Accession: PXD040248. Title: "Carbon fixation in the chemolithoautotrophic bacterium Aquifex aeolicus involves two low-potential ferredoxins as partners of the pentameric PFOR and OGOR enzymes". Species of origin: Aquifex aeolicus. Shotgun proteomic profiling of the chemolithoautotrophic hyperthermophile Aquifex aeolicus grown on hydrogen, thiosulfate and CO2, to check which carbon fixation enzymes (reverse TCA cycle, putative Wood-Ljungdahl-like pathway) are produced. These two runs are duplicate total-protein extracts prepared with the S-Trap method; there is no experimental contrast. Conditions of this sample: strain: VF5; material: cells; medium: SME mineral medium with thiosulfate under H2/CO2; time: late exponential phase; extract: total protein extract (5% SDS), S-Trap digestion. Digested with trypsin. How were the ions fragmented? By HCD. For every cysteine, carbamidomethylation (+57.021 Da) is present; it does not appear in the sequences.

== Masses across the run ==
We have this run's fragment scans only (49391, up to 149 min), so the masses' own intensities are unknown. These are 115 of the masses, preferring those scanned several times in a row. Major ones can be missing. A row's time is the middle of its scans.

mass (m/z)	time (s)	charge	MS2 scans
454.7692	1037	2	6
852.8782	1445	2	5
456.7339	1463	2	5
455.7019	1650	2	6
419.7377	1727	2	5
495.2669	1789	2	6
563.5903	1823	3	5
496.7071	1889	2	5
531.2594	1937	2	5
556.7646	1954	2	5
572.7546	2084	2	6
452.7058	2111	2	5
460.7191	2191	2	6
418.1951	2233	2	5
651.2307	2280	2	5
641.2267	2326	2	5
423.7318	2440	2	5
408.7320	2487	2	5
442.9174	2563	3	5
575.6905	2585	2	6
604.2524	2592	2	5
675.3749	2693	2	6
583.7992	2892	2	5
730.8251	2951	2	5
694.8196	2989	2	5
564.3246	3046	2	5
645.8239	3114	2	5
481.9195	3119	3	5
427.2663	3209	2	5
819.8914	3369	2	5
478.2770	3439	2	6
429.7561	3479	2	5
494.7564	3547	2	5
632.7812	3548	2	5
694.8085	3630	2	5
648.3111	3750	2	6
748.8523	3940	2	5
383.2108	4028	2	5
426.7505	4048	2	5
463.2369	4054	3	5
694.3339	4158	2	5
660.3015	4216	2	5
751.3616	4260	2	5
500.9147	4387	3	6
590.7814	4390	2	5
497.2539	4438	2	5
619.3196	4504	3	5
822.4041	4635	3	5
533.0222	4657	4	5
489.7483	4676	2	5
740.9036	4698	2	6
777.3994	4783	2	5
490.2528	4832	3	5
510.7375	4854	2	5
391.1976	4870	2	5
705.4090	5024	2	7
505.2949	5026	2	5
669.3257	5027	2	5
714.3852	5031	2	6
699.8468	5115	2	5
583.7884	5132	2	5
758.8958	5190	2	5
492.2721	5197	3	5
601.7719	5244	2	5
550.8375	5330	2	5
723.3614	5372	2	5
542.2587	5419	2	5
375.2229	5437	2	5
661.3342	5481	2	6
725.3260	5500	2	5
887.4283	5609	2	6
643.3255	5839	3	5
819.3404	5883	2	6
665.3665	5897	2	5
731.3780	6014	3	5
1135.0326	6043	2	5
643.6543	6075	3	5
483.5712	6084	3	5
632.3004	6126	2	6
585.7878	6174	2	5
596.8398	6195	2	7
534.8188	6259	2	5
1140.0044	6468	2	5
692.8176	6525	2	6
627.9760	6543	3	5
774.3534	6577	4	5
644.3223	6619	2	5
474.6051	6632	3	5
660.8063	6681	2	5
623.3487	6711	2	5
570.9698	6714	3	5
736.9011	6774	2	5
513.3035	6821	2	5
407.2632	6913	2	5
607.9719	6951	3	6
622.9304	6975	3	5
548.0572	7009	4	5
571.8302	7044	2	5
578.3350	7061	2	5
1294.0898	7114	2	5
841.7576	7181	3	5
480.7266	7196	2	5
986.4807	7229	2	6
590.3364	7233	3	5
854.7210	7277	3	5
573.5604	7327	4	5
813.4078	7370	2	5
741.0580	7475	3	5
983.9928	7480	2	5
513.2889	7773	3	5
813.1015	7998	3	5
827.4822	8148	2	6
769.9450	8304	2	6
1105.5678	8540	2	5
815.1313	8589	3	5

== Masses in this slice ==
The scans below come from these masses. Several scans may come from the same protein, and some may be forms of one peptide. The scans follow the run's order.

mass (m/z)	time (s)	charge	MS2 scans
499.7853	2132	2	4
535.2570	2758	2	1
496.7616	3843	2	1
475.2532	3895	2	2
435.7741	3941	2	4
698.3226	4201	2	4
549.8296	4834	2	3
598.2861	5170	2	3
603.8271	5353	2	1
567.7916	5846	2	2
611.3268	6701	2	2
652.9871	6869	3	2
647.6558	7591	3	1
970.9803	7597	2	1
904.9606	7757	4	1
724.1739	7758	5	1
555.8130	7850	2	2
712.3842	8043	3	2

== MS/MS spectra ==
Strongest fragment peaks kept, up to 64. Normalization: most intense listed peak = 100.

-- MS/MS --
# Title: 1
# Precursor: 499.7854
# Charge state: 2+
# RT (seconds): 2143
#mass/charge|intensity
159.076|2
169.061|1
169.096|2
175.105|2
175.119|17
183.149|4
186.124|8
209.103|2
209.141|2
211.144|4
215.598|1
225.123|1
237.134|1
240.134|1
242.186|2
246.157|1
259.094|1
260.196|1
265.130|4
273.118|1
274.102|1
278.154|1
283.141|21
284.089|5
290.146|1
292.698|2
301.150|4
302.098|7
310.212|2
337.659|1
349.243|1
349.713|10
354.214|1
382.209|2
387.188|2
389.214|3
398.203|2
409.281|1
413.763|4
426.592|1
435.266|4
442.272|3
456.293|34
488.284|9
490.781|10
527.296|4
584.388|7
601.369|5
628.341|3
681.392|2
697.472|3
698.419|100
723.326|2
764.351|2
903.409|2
Best match: EGDLKPLAR
Assignment confidence: 99%
What each peak is: y4 = 456.293, y1 = 175.119, p-H2O++ = 490.781, b3 = 302.098, y5 = 584.388, b3-H2O = 284.089, y8++ = 435.266, y6 = 697.472, y5++ = 292.698, a2 = 159.076, y6++ = 349.243, b2-H2O = 169.061, y2 = 246.157, a3 = 274.102

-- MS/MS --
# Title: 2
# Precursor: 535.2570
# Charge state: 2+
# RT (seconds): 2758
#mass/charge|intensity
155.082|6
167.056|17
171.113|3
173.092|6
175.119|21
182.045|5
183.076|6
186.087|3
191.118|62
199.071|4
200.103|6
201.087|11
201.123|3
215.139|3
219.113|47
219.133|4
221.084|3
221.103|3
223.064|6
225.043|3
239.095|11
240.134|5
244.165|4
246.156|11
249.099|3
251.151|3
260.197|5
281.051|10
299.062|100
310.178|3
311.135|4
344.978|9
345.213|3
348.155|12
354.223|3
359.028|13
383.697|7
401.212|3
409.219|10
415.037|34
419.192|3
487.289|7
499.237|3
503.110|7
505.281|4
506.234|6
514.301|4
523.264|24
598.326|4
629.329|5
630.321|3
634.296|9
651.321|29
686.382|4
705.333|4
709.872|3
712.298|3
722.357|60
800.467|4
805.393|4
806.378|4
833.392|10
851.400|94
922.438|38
Best match: FAEAQNYAR
Assignment confidence: 99%
What each peak is: y7 = 851.400, a2 = 191.118, y6 = 722.357, b2 = 219.113, y8 = 922.438, y5 = 651.321, y4 = 523.264, y1 = 175.119, b3 = 348.155, AE internal = 201.087, y2 = 246.156, y7-H2O = 833.392, y3 = 409.219, y5-NH3 = 634.296, AE-CO internal = 173.092, AE-H2O internal = 183.076, y4-NH3 = 506.234, AQ internal = 200.103, y6-NH3 = 705.333, b4 = 419.192

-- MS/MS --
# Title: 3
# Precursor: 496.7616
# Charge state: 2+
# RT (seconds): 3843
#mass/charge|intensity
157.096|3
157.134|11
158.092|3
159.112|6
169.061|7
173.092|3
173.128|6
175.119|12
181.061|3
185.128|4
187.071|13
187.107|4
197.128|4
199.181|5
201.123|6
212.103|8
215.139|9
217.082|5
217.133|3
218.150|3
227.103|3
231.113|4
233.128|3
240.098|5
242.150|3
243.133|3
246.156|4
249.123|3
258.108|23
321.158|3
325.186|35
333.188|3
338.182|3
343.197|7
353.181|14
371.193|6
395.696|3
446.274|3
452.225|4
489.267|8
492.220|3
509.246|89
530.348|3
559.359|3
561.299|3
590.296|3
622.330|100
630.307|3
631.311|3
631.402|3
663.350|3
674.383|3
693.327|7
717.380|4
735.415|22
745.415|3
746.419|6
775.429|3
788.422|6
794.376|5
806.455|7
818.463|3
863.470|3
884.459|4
Best match: EGAILGNYR
Assignment confidence: 99%
What each peak is: y5 = 622.330, y4 = 509.246, b3 = 258.108, y6 = 735.415, b4-H2O = 353.181, b2 = 187.071, y1 = 175.119, AI-CO internal = 157.134, a4 = 343.197, y7 = 806.455, b2-H2O = 169.061, b4 = 371.193, b3-H2O = 240.098, y3 = 452.225, AI internal = 185.128, y4-NH3 = 492.220, y8 = 863.470, y2 = 338.182, GAI internal = 242.150, y1-NH3 = 158.092, y2-NH3 = 321.158

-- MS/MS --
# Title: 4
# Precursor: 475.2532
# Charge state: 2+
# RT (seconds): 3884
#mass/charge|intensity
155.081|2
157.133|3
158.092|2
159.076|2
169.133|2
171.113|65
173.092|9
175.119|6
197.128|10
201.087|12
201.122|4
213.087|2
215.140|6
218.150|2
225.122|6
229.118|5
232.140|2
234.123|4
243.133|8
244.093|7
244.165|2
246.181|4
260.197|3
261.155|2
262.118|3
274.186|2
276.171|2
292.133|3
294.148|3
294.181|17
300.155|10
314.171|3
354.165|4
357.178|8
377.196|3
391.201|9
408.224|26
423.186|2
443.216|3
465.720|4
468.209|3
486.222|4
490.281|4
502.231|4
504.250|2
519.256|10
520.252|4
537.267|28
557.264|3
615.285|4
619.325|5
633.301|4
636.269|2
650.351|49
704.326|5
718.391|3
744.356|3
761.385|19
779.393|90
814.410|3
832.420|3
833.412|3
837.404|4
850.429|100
Best match: VAELENFK
Assignment confidence: 99%
What each peak is: y7 = 850.429, y6 = 779.393, b2 = 171.113, y5 = 650.351, y4 = 537.267, y3 = 408.224, y6-H2O = 761.385, y2 = 294.181, AE internal = 201.087, y4-H2O = 519.256, b3 = 300.155, y3-NH3 = 391.201, AE-CO internal = 173.092, LEN internal = 357.178, EL internal = 243.133, EN internal = 244.093, EL-CO internal = 215.140, EL-H2O internal = 225.122, ELEN internal = 486.222, NF-CO internal = 234.123, AELE internal = 443.216, y7-H2O = 832.420, AEL internal = 314.171, NF internal = 262.118, y2-H2O = 276.171

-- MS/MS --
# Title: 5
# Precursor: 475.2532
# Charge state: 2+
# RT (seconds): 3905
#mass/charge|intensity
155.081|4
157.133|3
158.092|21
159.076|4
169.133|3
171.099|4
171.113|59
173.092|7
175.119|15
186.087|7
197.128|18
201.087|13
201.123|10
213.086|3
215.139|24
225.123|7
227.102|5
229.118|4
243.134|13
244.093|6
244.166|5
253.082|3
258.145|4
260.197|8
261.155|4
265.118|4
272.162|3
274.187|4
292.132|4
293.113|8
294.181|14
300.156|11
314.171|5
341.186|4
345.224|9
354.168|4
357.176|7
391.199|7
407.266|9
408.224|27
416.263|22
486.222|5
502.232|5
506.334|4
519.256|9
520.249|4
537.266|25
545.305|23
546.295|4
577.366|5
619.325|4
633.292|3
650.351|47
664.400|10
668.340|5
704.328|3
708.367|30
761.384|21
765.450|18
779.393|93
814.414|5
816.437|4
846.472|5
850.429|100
Same precursor as scan 4 and at about the same time. Shared peaks include that scan's b2, b3, y2, y3, y4, y5, y6 and y7.
Best match: VAELENFK
Assignment confidence: 99%
What each peak is: y7 = 850.429, y6 = 779.393, b2 = 171.113, y5 = 650.351, y3 = 408.224, y4 = 537.266, EL-CO internal = 215.139, y6-H2O = 761.384, y2 = 294.181, AE internal = 201.087, EL internal = 243.134, b3 = 300.156, y4-H2O = 519.256, AE-CO internal = 173.092, y3-NH3 = 391.199, EL-H2O internal = 225.123, LEN internal = 357.176, EN internal = 244.093, ELEN internal = 486.222, AEL internal = 314.171, a3 = 272.162
Another precursor seems to contribute: NATSAVFLK [z=2] - b2 = 186.087, y2 = 260.197, y3 = 407.266, y4 = 506.334, y6 = 664.400, y7 = 765.450

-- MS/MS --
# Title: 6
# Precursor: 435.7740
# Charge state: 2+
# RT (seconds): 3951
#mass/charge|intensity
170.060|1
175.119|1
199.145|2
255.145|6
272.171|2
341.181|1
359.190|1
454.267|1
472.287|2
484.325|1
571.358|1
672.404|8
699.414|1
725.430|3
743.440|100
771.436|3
Best match: STVVVIPR
Assignment confidence: 75%
Other contenders: other (25%)
What each peak is: y2-NH3 = 255.145, y2 = 272.171, y1 = 175.119, y4 = 484.325

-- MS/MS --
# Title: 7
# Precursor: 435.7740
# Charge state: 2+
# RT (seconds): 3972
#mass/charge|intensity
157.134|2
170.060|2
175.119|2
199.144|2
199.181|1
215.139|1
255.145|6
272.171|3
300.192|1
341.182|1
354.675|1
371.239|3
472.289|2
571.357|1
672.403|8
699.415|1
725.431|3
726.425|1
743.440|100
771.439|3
Best match: STVVVIPR
Assignment confidence: 40%
Other contenders: other (60%)
What each peak is: y2-NH3 = 255.145, y2 = 272.171, y1 = 175.119

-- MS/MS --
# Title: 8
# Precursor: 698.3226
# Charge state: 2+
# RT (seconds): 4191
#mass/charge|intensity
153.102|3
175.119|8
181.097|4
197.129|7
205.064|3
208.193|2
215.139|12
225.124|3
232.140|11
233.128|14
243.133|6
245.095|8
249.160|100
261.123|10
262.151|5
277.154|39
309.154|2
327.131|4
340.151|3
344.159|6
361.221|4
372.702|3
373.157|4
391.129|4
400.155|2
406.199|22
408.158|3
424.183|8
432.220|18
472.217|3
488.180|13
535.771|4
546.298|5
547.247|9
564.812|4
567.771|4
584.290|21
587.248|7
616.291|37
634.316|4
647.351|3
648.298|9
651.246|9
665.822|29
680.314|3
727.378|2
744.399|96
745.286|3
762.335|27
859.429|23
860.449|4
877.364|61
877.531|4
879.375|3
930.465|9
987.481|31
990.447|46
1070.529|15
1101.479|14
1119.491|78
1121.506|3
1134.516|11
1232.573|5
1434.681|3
Best match: YIEIDNTDAEGR
Assignment confidence: 99%
What each peak is: a2 = 249.160, y10 = 1119.491, y8 = 877.364, y9 = 990.447, b2 = 277.154, b5-H2O = 616.291, y7 = 762.335, b3 = 406.199, y4 = 432.220, y10-H2O = 1101.479, IE-CO internal = 215.139, y2 = 232.140, y5 = 547.247, y6 = 648.298, y1 = 175.119, IE internal = 243.133, y3-NH3 = 344.159, y11 = 1232.573, y7-NH3++ = 373.157, IE-H2O internal = 225.124

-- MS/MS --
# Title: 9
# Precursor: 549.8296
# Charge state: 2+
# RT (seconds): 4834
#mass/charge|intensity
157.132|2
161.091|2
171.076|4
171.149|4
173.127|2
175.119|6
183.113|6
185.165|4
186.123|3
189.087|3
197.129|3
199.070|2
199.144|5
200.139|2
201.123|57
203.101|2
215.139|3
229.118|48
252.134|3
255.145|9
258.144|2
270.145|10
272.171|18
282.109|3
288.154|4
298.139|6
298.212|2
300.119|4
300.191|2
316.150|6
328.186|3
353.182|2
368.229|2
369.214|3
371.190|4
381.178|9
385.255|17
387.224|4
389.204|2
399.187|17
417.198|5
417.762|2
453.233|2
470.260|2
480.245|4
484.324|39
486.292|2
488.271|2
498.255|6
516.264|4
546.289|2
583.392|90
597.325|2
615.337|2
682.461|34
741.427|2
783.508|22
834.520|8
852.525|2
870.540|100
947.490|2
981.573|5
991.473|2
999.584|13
Best match: VESTVVVIPR
Assignment confidence: 99%
What each peak is: y8 = 870.540, y5 = 583.392, a2 = 201.123, b2 = 229.118, y4 = 484.324, y6 = 682.461, y7 = 783.508, y2 = 272.171, b4-H2O = 399.187, y3 = 385.255, y9 = 999.584, y2-NH3 = 255.145, b3 = 316.150, y1 = 175.119, b5-H2O = 498.255, b3-H2O = 298.139, VV internal = 199.144, b4 = 417.198, y9-H2O = 981.573, STVV internal = 387.224, ST-H2O internal = 171.076, a3 = 288.154, VV-CO internal = 171.149, b5 = 516.264, ST internal = 189.087, y8-H2O = 852.525, a5 = 488.271, b6-H2O = 597.325, VVV internal = 298.212, b6 = 615.337, ST-CO internal = 161.091, a4 = 389.204, y3-NH3 = 368.229, TVV internal = 300.191

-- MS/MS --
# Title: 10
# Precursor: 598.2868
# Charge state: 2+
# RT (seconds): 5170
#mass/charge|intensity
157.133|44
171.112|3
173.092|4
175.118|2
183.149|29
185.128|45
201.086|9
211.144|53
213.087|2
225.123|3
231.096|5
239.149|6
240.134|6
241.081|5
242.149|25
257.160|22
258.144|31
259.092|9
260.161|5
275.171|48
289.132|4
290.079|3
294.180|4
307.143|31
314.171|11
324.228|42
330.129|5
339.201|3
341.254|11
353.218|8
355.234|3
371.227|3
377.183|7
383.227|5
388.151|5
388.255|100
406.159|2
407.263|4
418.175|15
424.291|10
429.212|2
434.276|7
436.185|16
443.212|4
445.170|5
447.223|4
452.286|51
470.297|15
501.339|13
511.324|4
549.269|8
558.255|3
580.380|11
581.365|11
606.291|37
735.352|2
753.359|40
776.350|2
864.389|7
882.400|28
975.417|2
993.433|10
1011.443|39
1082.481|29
Best match: LAEEFGLECK
Assignment confidence: 99%
What each peak is: b2 = 185.128, a2 = 157.133, y6 = 753.359, y8 = 1011.443, y5 = 606.291, y2 = 307.143, y9 = 1082.481, y7 = 882.400, y3 = 436.185, y3-H2O = 418.175, b3 = 314.171, y8-H2O = 993.433, y4 = 549.269, y7-H2O = 864.389, y6++ = 377.183, AEE internal = 330.129, EEF-H2O internal = 388.151, y2-H2O = 289.132, EFGL internal = 447.223, b4 = 443.212, EEF internal = 406.159, y6-H2O = 735.352

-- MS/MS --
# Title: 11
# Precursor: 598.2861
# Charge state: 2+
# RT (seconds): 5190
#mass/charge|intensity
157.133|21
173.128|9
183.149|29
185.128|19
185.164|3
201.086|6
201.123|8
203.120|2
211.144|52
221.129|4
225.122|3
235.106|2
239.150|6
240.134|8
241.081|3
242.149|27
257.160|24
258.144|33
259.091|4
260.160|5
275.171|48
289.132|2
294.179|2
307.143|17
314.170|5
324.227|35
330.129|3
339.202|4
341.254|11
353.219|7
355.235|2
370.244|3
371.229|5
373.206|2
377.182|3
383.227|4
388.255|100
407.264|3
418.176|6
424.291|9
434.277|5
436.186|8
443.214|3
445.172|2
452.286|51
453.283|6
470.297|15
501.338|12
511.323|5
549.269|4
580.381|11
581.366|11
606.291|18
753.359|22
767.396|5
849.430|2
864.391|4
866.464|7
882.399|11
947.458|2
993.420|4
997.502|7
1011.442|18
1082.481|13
Same precursor as scan 10 and at about the same time. The peaks in common include scan 10's y3, y4, y5, y6, y6++, y7, y8 and y9.
Best match: LAEEFGLECK
Assignment confidence: 99%
What each peak is: y6 = 753.359, a2 = 157.133, b2 = 185.128, y8 = 1011.442, y5 = 606.291, y2 = 307.143, y9 = 1082.481, y7 = 882.399, y3 = 436.186, y3-H2O = 418.176, b3 = 314.170, y4 = 549.269, y7-H2O = 864.391, AEE internal = 330.129, y6++ = 377.182, b4 = 443.214, y2-H2O = 289.132

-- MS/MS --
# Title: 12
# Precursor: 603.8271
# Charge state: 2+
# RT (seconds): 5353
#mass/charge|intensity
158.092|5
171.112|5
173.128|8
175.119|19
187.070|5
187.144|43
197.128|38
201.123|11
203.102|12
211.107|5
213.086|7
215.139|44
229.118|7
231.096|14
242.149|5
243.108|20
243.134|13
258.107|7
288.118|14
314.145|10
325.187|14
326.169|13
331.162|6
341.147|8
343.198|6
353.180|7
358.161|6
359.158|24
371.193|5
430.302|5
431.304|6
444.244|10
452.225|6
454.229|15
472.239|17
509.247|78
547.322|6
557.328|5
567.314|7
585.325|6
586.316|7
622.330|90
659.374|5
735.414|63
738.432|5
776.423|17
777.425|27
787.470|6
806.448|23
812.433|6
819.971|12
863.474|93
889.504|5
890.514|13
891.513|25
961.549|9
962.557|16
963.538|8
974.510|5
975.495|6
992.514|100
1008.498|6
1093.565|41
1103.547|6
Against scan 3, this peptide measures about 214.13 Da heavier. The peaks in common include that scan's y1, y3, y4, y5, y6, y7 and y8. Moved by the same mass: that scan's b3 to 472.239 (b5 here), b4 to 585.325 (b6 here).
Best match: ITEGAILGNYR
Assignment confidence: 99%
What each peak is: y9 = 992.514, y8 = 863.474, y5 = 622.330, y4 = 509.247, y6 = 735.414, b2 = 215.139, a2 = 187.144, y10 = 1093.565, b2-H2O = 197.128, TEGA internal = 359.158, y7 = 806.448, y1 = 175.119, b5 = 472.239, b5-H2O = 454.229, TEG internal = 288.118, TE internal = 231.096, b3-H2O = 326.169, TE-CO internal = 203.102, a5 = 444.244, b6-H2O = 567.314, EGA internal = 258.107, TE-H2O internal = 213.086, b6 = 585.325, y3 = 452.225, y9-NH3 = 975.495, EG internal = 187.070, GAI internal = 242.149, y1-NH3 = 158.092, EGAI internal = 371.193, y9-H2O = 974.510, a6 = 557.328, LG internal = 171.112

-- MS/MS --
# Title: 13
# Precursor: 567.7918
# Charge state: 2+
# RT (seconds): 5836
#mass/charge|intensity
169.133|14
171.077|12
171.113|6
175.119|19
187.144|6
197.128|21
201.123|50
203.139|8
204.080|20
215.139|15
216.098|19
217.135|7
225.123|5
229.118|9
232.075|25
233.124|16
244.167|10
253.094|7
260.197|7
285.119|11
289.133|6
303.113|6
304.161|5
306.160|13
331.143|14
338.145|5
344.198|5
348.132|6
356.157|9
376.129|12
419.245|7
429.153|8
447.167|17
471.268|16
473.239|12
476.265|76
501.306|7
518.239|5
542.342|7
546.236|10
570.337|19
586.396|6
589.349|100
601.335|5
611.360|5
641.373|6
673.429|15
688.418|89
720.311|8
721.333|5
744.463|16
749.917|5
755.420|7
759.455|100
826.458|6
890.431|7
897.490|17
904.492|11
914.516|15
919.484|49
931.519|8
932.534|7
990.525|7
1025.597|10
Best match: SGACAVLGIMR
Assignment confidence: 99%
What each peak is: y5 = 589.349, y7 = 759.455, y6 = 688.418, y4 = 476.265, y8 = 919.484, AC internal = 232.075, AC-CO internal = 204.080, b3 = 216.098, y1 = 175.119, b5 = 447.167, CAV internal = 331.143, y2 = 306.160, b4 = 376.129, b6 = 546.236, b5-H2O = 429.153, y3 = 419.245, y9 = 990.525, y2-NH3 = 289.133, a4 = 348.132, AV internal = 171.113, ACA internal = 303.113, a6 = 518.239

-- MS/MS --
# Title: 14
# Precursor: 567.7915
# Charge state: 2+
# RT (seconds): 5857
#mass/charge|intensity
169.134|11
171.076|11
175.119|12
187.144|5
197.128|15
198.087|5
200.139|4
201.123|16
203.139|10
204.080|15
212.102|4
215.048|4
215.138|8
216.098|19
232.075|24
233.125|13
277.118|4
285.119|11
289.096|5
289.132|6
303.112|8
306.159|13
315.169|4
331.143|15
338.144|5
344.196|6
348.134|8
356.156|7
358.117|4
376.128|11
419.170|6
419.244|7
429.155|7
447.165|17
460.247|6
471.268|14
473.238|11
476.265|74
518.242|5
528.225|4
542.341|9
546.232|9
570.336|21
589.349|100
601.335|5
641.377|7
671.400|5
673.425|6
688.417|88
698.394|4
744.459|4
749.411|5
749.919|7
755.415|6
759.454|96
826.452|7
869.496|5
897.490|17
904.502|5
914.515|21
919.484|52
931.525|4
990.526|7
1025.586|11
The same precursor as scan 13 and at about the same time. Recurring here: scan 13's y2, y3, y4, y5, y6, y7, y8 and y9.
Best match: SGACAVLGIMR
Assignment confidence: 99%
What each peak is: y5 = 589.349, y7 = 759.454, y6 = 688.417, y4 = 476.265, y8 = 919.484, AC internal = 232.075, b3 = 216.098, b5 = 447.165, AC-CO internal = 204.080, CAV internal = 331.143, y2 = 306.159, y1 = 175.119, b4 = 376.128, b6 = 546.232, a4 = 348.134, ACA internal = 303.112, b5-H2O = 429.155, y9 = 990.526, y3 = 419.244, y8++ = 460.247, y2-NH3 = 289.132, a5 = 419.170, a6 = 518.242, b3-H2O = 198.087, GAC internal = 289.096, b4-H2O = 358.117, b6-H2O = 528.225

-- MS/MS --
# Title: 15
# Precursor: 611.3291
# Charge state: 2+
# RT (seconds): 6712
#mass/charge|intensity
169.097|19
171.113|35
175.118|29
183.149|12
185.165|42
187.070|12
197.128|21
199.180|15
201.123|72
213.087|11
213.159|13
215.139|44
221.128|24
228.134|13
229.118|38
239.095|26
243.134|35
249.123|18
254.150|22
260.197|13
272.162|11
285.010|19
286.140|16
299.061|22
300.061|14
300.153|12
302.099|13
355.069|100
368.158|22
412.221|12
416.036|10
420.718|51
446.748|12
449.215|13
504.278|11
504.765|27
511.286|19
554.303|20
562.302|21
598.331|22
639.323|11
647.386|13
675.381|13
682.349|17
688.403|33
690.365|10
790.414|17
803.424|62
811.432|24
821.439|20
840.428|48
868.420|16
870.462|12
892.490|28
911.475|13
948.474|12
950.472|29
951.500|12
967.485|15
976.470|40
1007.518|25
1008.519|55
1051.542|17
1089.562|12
Best match: GLTFDSGGLNIK
Assignment confidence: 65%
Other contenders: other (35%)
What each peak is: y8 = 803.424, b2 = 171.113, y7 = 688.403, b3-H2O = 254.150, y10 = 1051.542, y2 = 260.197, b3 = 272.162

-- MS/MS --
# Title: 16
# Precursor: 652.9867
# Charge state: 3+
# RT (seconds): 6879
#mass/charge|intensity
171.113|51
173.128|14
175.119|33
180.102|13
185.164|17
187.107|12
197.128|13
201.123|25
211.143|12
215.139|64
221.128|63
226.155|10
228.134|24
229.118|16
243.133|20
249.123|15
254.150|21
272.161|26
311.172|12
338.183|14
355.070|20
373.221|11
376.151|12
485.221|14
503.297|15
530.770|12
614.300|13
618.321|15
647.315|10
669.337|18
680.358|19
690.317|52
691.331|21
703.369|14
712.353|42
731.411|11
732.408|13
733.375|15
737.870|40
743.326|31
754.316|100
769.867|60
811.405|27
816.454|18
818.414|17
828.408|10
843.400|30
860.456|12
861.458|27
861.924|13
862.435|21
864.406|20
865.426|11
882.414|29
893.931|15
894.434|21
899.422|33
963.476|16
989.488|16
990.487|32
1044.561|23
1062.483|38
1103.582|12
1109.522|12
Best match: GLTFDSGGLNIKPGDYM(ox)R
Assignment confidence: 99%
What each peak is: y6 = 754.316, y14++ = 769.867, y6-CH4SO = 690.317, b2 = 171.113, y13++ = 712.353, y14-CH4SO++ = 737.870, y1 = 175.119, y15++ = 843.400, y7 = 882.414, y15-CH4SO++ = 811.405, b3 = 272.161, GGL internal = 228.134, b3-H2O = 254.150, y16++ iso1 = 894.434, y7-H2O = 864.406, y13-CH4SO++ = 680.358, b16++ = 818.414, y16++ = 893.931, y3 = 485.221, y16-CH4SO++ = 861.924, p-NH3+++ = 647.315

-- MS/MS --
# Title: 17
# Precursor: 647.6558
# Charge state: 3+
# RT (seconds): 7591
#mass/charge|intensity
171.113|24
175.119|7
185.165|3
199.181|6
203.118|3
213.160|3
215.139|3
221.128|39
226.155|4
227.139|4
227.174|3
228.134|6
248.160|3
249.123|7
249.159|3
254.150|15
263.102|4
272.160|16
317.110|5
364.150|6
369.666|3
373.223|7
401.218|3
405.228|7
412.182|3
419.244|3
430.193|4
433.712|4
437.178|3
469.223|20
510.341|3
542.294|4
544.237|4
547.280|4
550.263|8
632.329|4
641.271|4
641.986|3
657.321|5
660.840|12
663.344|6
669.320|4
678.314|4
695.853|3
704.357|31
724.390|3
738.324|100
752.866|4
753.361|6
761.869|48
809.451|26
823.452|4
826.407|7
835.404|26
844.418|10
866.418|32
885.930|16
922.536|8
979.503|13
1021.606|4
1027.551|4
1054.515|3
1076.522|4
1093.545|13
Relative to scan 16, the neutral mass is about 15.99 Da lighter. Shared peaks include that scan's b2, b3 and y1. Shifted by that mass, divided by the ion's charge: scan 16's y3 to 469.223, y6 to 738.324, y7 to 866.418, y13++ to 704.357, y14++ to 761.869.
Best match: GLTFDSGGLNIKPGDYMR
Assignment confidence: 99%
What each peak is: y6 = 738.324, y14++ = 761.869, TF-CO internal = 221.128, y7 = 866.418, y13++ = 704.357, y15++ = 835.404, b2 = 171.113, y3 = 469.223, b3 = 272.160, y16++ = 885.930, b3-H2O = 254.150, y8 = 979.503, y9 = 1093.545, y12++ = 660.840, TF internal = 249.123, y1 = 175.119, TFD internal = 364.150, LN internal = 228.134, y14-NH3++ = 753.361, DSGG internal = 317.110, y14-H2O++ = 752.866, y9-NH3 = 1076.522, y9++ = 547.280, y5 = 641.271, KP internal = 226.155, y7++ = 433.712, FD internal = 263.102, b7 = 678.314, y11++ = 632.329, p-NH3+++ = 641.986, b4-H2O = 401.218, LT internal = 215.139, y6++ = 369.666
Another precursor seems to contribute: YLIHSETPPSETVLVLPSDHLIK [z=4] - y4 = 510.341, y7 = 809.451, b7 = 844.418, y8 = 922.536, y9 = 1021.606

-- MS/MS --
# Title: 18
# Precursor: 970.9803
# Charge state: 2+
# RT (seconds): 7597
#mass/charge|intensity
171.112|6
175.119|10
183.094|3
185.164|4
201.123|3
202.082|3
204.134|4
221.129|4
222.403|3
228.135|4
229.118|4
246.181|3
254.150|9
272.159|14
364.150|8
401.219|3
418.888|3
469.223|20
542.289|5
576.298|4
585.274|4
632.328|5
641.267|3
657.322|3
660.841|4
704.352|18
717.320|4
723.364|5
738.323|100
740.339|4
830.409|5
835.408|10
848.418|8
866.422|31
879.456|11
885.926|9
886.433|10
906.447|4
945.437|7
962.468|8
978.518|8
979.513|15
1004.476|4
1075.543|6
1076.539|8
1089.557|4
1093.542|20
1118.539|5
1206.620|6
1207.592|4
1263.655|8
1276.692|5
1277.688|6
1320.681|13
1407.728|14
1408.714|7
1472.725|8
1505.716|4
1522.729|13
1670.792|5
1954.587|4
Same neutral mass as scan 17, in a different charge state and at about the same time. The peaks in common include scan 17's y7, y8, y9, y11++, y12++, y13++, y15++ and y16++.
Best match: GLTFDSGGLNIKPGDYMR
Assignment confidence: 99%
What each peak is: y6 = 738.323, y7 = 866.422, y3 = 469.223, y9 = 1093.542, y13++ = 704.352, y8 = 979.513, b3 = 272.159, y13 = 1407.728, y12 = 1320.681, y14 = 1522.729, y1 = 175.119, y16++ iso1 = 886.433, y15++ = 835.408, b3-H2O = 254.150, y16++ = 885.926, y11 = 1263.655, y9-NH3 = 1076.539, b10 = 962.468, TFD internal = 364.150, b15 = 1472.725, b9 = 848.418, b10-NH3 = 945.437, y10 = 1206.620, b2 = 171.112, b11 = 1075.543, y11++ = 632.328, b9-H2O = 830.409, b8-H2O = 717.320, y14-NH3 = 1505.716, LN internal = 228.135, y12++ = 660.841, SGG internal = 202.082, b4-H2O = 401.219, y5 = 641.267

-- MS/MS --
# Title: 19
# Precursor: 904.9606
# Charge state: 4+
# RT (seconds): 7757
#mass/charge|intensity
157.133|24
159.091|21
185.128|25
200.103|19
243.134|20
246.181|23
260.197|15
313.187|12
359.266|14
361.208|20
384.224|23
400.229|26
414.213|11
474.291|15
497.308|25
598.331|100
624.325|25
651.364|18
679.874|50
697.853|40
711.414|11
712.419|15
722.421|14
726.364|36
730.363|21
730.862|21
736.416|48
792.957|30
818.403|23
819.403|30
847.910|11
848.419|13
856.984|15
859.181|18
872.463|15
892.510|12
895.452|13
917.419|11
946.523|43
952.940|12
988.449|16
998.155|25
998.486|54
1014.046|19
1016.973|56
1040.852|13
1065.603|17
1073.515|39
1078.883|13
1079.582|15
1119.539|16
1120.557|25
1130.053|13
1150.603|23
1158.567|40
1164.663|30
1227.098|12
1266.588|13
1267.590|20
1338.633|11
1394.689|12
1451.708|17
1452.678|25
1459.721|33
Best match: AIAQLKPDVEVHGLIGAAENMPDGNAYRPDDVIK
Assignment confidence: 90%
What each peak is: y19++ = 1016.973, y28+++ iso1 = 998.486, b13++ = 679.874, b14++ = 736.416, y22++ = 1158.567, y20++ = 1073.515, y13 = 1459.721, b15++ = 792.957, b11 = 1164.663, b2 = 185.128, y11++ = 624.325, y28+++ = 998.155, b5 = 497.308, a2 = 157.133, b4 = 384.224, y23+++ = 818.403, y13++ iso1 = 730.862, y13++ = 730.363, AQ internal = 200.103, b20++ = 1014.046, b12++ = 651.364, b10 = 1065.603, y4 = 474.291, b17++ = 856.984, y2 = 260.197, y3 = 359.266, y21++ = 1130.053, y29+++ = 1040.852, b18++ = 892.510, IAQ internal = 313.187, y17++ = 952.940, y23++ = 1227.098, y16++ = 917.419

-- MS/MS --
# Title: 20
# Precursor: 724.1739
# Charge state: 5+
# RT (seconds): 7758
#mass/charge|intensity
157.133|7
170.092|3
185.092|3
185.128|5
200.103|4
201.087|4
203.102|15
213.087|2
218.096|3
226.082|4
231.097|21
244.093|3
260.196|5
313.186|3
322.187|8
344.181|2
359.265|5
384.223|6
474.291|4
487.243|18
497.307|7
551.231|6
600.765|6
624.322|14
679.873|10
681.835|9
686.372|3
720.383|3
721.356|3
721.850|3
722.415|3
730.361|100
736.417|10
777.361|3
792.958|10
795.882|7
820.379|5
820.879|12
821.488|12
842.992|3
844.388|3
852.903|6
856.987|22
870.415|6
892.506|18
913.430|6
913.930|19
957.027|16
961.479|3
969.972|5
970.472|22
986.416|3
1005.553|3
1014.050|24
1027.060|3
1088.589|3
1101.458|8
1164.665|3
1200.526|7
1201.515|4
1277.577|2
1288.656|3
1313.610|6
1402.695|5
The same neutral mass as scan 19, in a different charge state and at about the same time. The peaks in common include that scan's b17++, b18++, b20++, y2, y3, y4, y11++ and y13++.
Best match: AIAQLKPDVEVHGLIGAAENMPDGNAYRPDDVIK
Assignment confidence: 98%
What each peak is: y13++ = 730.361, b20++ = 1014.050, b17++ = 856.987, y13+++ = 487.243, b18++ = 892.506, b19++ = 957.027, y11++ = 624.322, b15++ = 792.958, b14++ = 736.417, b13++ = 679.873, y12++ = 681.835, b5 = 497.307, y14++ = 795.882, a2 = 157.133, y15++ = 852.903, b4 = 384.223, y2 = 260.196, y3 = 359.265, b2 = 185.128, EN-H2O internal = 226.082, AE internal = 201.087, y4 = 474.291, AQ internal = 200.103, EN internal = 244.093, y13-NH3++ = 721.850, PD-CO internal = 185.092, b11 = 1164.665, y15-NH3++ = 844.388, y6 = 686.372, y13-H2O++ = 721.356, IAQ internal = 313.186, PD internal = 213.087

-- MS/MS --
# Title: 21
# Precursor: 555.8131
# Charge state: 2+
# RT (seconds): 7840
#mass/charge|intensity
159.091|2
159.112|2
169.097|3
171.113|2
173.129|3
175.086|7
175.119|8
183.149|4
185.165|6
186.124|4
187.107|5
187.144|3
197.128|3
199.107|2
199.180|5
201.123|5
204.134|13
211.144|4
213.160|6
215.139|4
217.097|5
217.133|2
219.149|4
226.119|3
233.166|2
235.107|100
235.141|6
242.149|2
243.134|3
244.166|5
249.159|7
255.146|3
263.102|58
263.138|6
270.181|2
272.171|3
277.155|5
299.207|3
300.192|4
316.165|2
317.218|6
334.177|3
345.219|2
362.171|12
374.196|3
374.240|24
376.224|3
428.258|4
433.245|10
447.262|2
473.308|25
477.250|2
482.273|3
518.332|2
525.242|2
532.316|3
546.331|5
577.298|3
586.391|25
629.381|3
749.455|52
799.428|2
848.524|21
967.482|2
Best match: DFVYIVGLGK
Assignment confidence: 99%
What each peak is: a2 = 235.107, b2 = 263.102, y7 = 749.455, y5 = 473.308, y6 = 586.391, y4 = 374.240, y8 = 848.524, y2 = 204.134, b3 = 362.171, YIVG internal = 433.245, YI-CO internal = 249.159, y3 = 317.218, IV-CO internal = 185.165, IV internal = 213.160, VY internal = 263.138, YI internal = 277.155, y2-NH3 = 187.107, y2-H2O = 186.124, y3-NH3 = 300.192, VYI internal = 376.224, a3 = 334.177, y3-H2O = 299.207, GL internal = 171.113, IVG internal = 270.181

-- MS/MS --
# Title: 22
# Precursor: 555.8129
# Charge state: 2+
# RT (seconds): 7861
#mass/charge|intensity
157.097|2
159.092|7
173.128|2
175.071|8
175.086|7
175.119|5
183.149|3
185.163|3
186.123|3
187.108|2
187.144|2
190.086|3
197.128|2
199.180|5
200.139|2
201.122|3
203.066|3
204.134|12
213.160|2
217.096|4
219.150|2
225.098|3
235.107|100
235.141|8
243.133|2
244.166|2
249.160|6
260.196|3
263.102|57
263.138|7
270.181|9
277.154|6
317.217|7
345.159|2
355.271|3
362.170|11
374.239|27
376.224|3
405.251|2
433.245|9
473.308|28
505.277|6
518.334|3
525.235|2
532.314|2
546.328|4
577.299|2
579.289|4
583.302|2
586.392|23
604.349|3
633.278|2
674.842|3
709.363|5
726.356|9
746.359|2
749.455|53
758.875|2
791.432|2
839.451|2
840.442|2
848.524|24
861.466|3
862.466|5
Same precursor as scan 21 and at about the same time. Shared peaks include scan 21's b3, y2, y3, y4, y5, y6, y7 and y8.
Best match: DFVYIVGLGK
Assignment confidence: 99%
What each peak is: a2 = 235.107, b2 = 263.102, y7 = 749.455, y5 = 473.308, y4 = 374.239, y8 = 848.524, y6 = 586.392, y2 = 204.134, b3 = 362.170, IVG internal = 270.181, YIVG internal = 433.245, VY-CO internal = 235.141, VY internal = 263.138, y3 = 317.217, YI-CO internal = 249.160, YI internal = 277.154, VYI internal = 376.224, y2-H2O = 186.123, IV-CO internal = 185.163, y2-NH3 = 187.108, b4 = 525.235, IV internal = 213.160, VG internal = 157.097

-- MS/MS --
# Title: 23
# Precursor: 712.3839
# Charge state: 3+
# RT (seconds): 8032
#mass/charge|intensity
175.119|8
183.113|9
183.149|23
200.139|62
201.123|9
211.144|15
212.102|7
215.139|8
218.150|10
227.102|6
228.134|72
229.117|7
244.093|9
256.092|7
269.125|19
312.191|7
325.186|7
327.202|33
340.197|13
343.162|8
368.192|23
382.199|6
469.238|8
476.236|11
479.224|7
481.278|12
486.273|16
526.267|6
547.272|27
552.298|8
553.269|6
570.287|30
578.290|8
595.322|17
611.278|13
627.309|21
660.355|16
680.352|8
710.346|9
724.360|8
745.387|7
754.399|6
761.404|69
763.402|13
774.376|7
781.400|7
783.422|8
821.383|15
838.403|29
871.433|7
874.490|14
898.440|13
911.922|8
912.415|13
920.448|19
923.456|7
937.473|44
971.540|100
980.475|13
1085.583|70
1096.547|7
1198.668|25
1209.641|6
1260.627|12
Best match: NLVNEPGNVINPITLAEEAK
Assignment confidence: 99%
What each peak is: y9 = 971.540, b2 = 228.134, y10 = 1085.583, y7 = 761.404, a2 = 200.139, b9 = 937.473, b3 = 327.202, b5 = 570.287, b8 = 838.403, y5 = 547.272, y11 = 1198.668, PGNV internal = 368.192, PI-CO internal = 183.149, PGN internal = 269.125, b9-NH3 = 920.448, PGNVIN internal = 595.322, y6 = 660.355, y9++ = 486.273, b8-NH3 = 821.383, PI internal = 211.144, y8 = 874.490, PGNVI internal = 481.278, y4 = 476.236, y2 = 218.150, NE internal = 244.093, y2-NH3 = 201.123, IT internal = 215.139, y15++ = 783.422, b7 = 724.360, VNE internal = 343.162, PIT internal = 312.191, NP internal = 212.102, INP internal = 325.186, EP internal = 227.102
Another precursor seems to contribute: HIMGIQTLEPEDECLVGHMFYVAR [z=4] - y1 = 175.119, b5 = 552.298, b6 = 680.352, b7 = 781.400, y7 = 923.456, y8 = 980.475

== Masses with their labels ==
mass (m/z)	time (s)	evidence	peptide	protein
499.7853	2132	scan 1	EGDLKPLAR	pepA
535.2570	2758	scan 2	FAEAQNYAR	pepA
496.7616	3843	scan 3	EGAILGNYR	pepA
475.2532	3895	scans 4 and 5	VAELENFK	pepA
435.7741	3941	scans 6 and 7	STVVVIPR (uncertain)	pepA, if the peptide is right
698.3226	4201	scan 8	YIEIDNTDAEGR	pepA
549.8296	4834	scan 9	VESTVVVIPR	pepA
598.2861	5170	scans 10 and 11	LAEEFGLECK	pepA
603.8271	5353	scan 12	ITEGAILGNYR	pepA
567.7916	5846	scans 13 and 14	SGACAVLGIMR	pepA
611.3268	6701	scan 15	GLTFDSGGLNIK (uncertain)	pepA, if the peptide is right
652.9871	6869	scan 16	GLTFDSGGLNIKPGDYM(ox)R	pepA
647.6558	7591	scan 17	GLTFDSGGLNIKPGDYMR	pepA
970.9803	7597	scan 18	GLTFDSGGLNIKPGDYMR	pepA
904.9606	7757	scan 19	AIAQLKPDVEVHGLIGAAENMPDGNAYRPDDVIK	pepA
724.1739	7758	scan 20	AIAQLKPDVEVHGLIGAAENMPDGNAYRPDDVIK	pepA
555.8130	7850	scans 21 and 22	DFVYIVGLGK	pepA
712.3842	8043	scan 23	NLVNEPGNVINPITLAEEAK	pepA

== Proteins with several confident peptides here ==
- Scans 1, 2, 3, 4, 5, 8, 9, 10, 11, 12, 13, 14, 16, 17, 18, 19, 20, 21, 22 and 23: 13 peptides of Probable cytosol aminopeptidase (pepA, O67868). These scans cover residues 27-35, 47-54, 71-80, 105-114, 126-136, 170-198, 200-209, 258-275, 282-326 and 332-343 of its 493 residues. Scans 6, 7 and 15 may belong here too.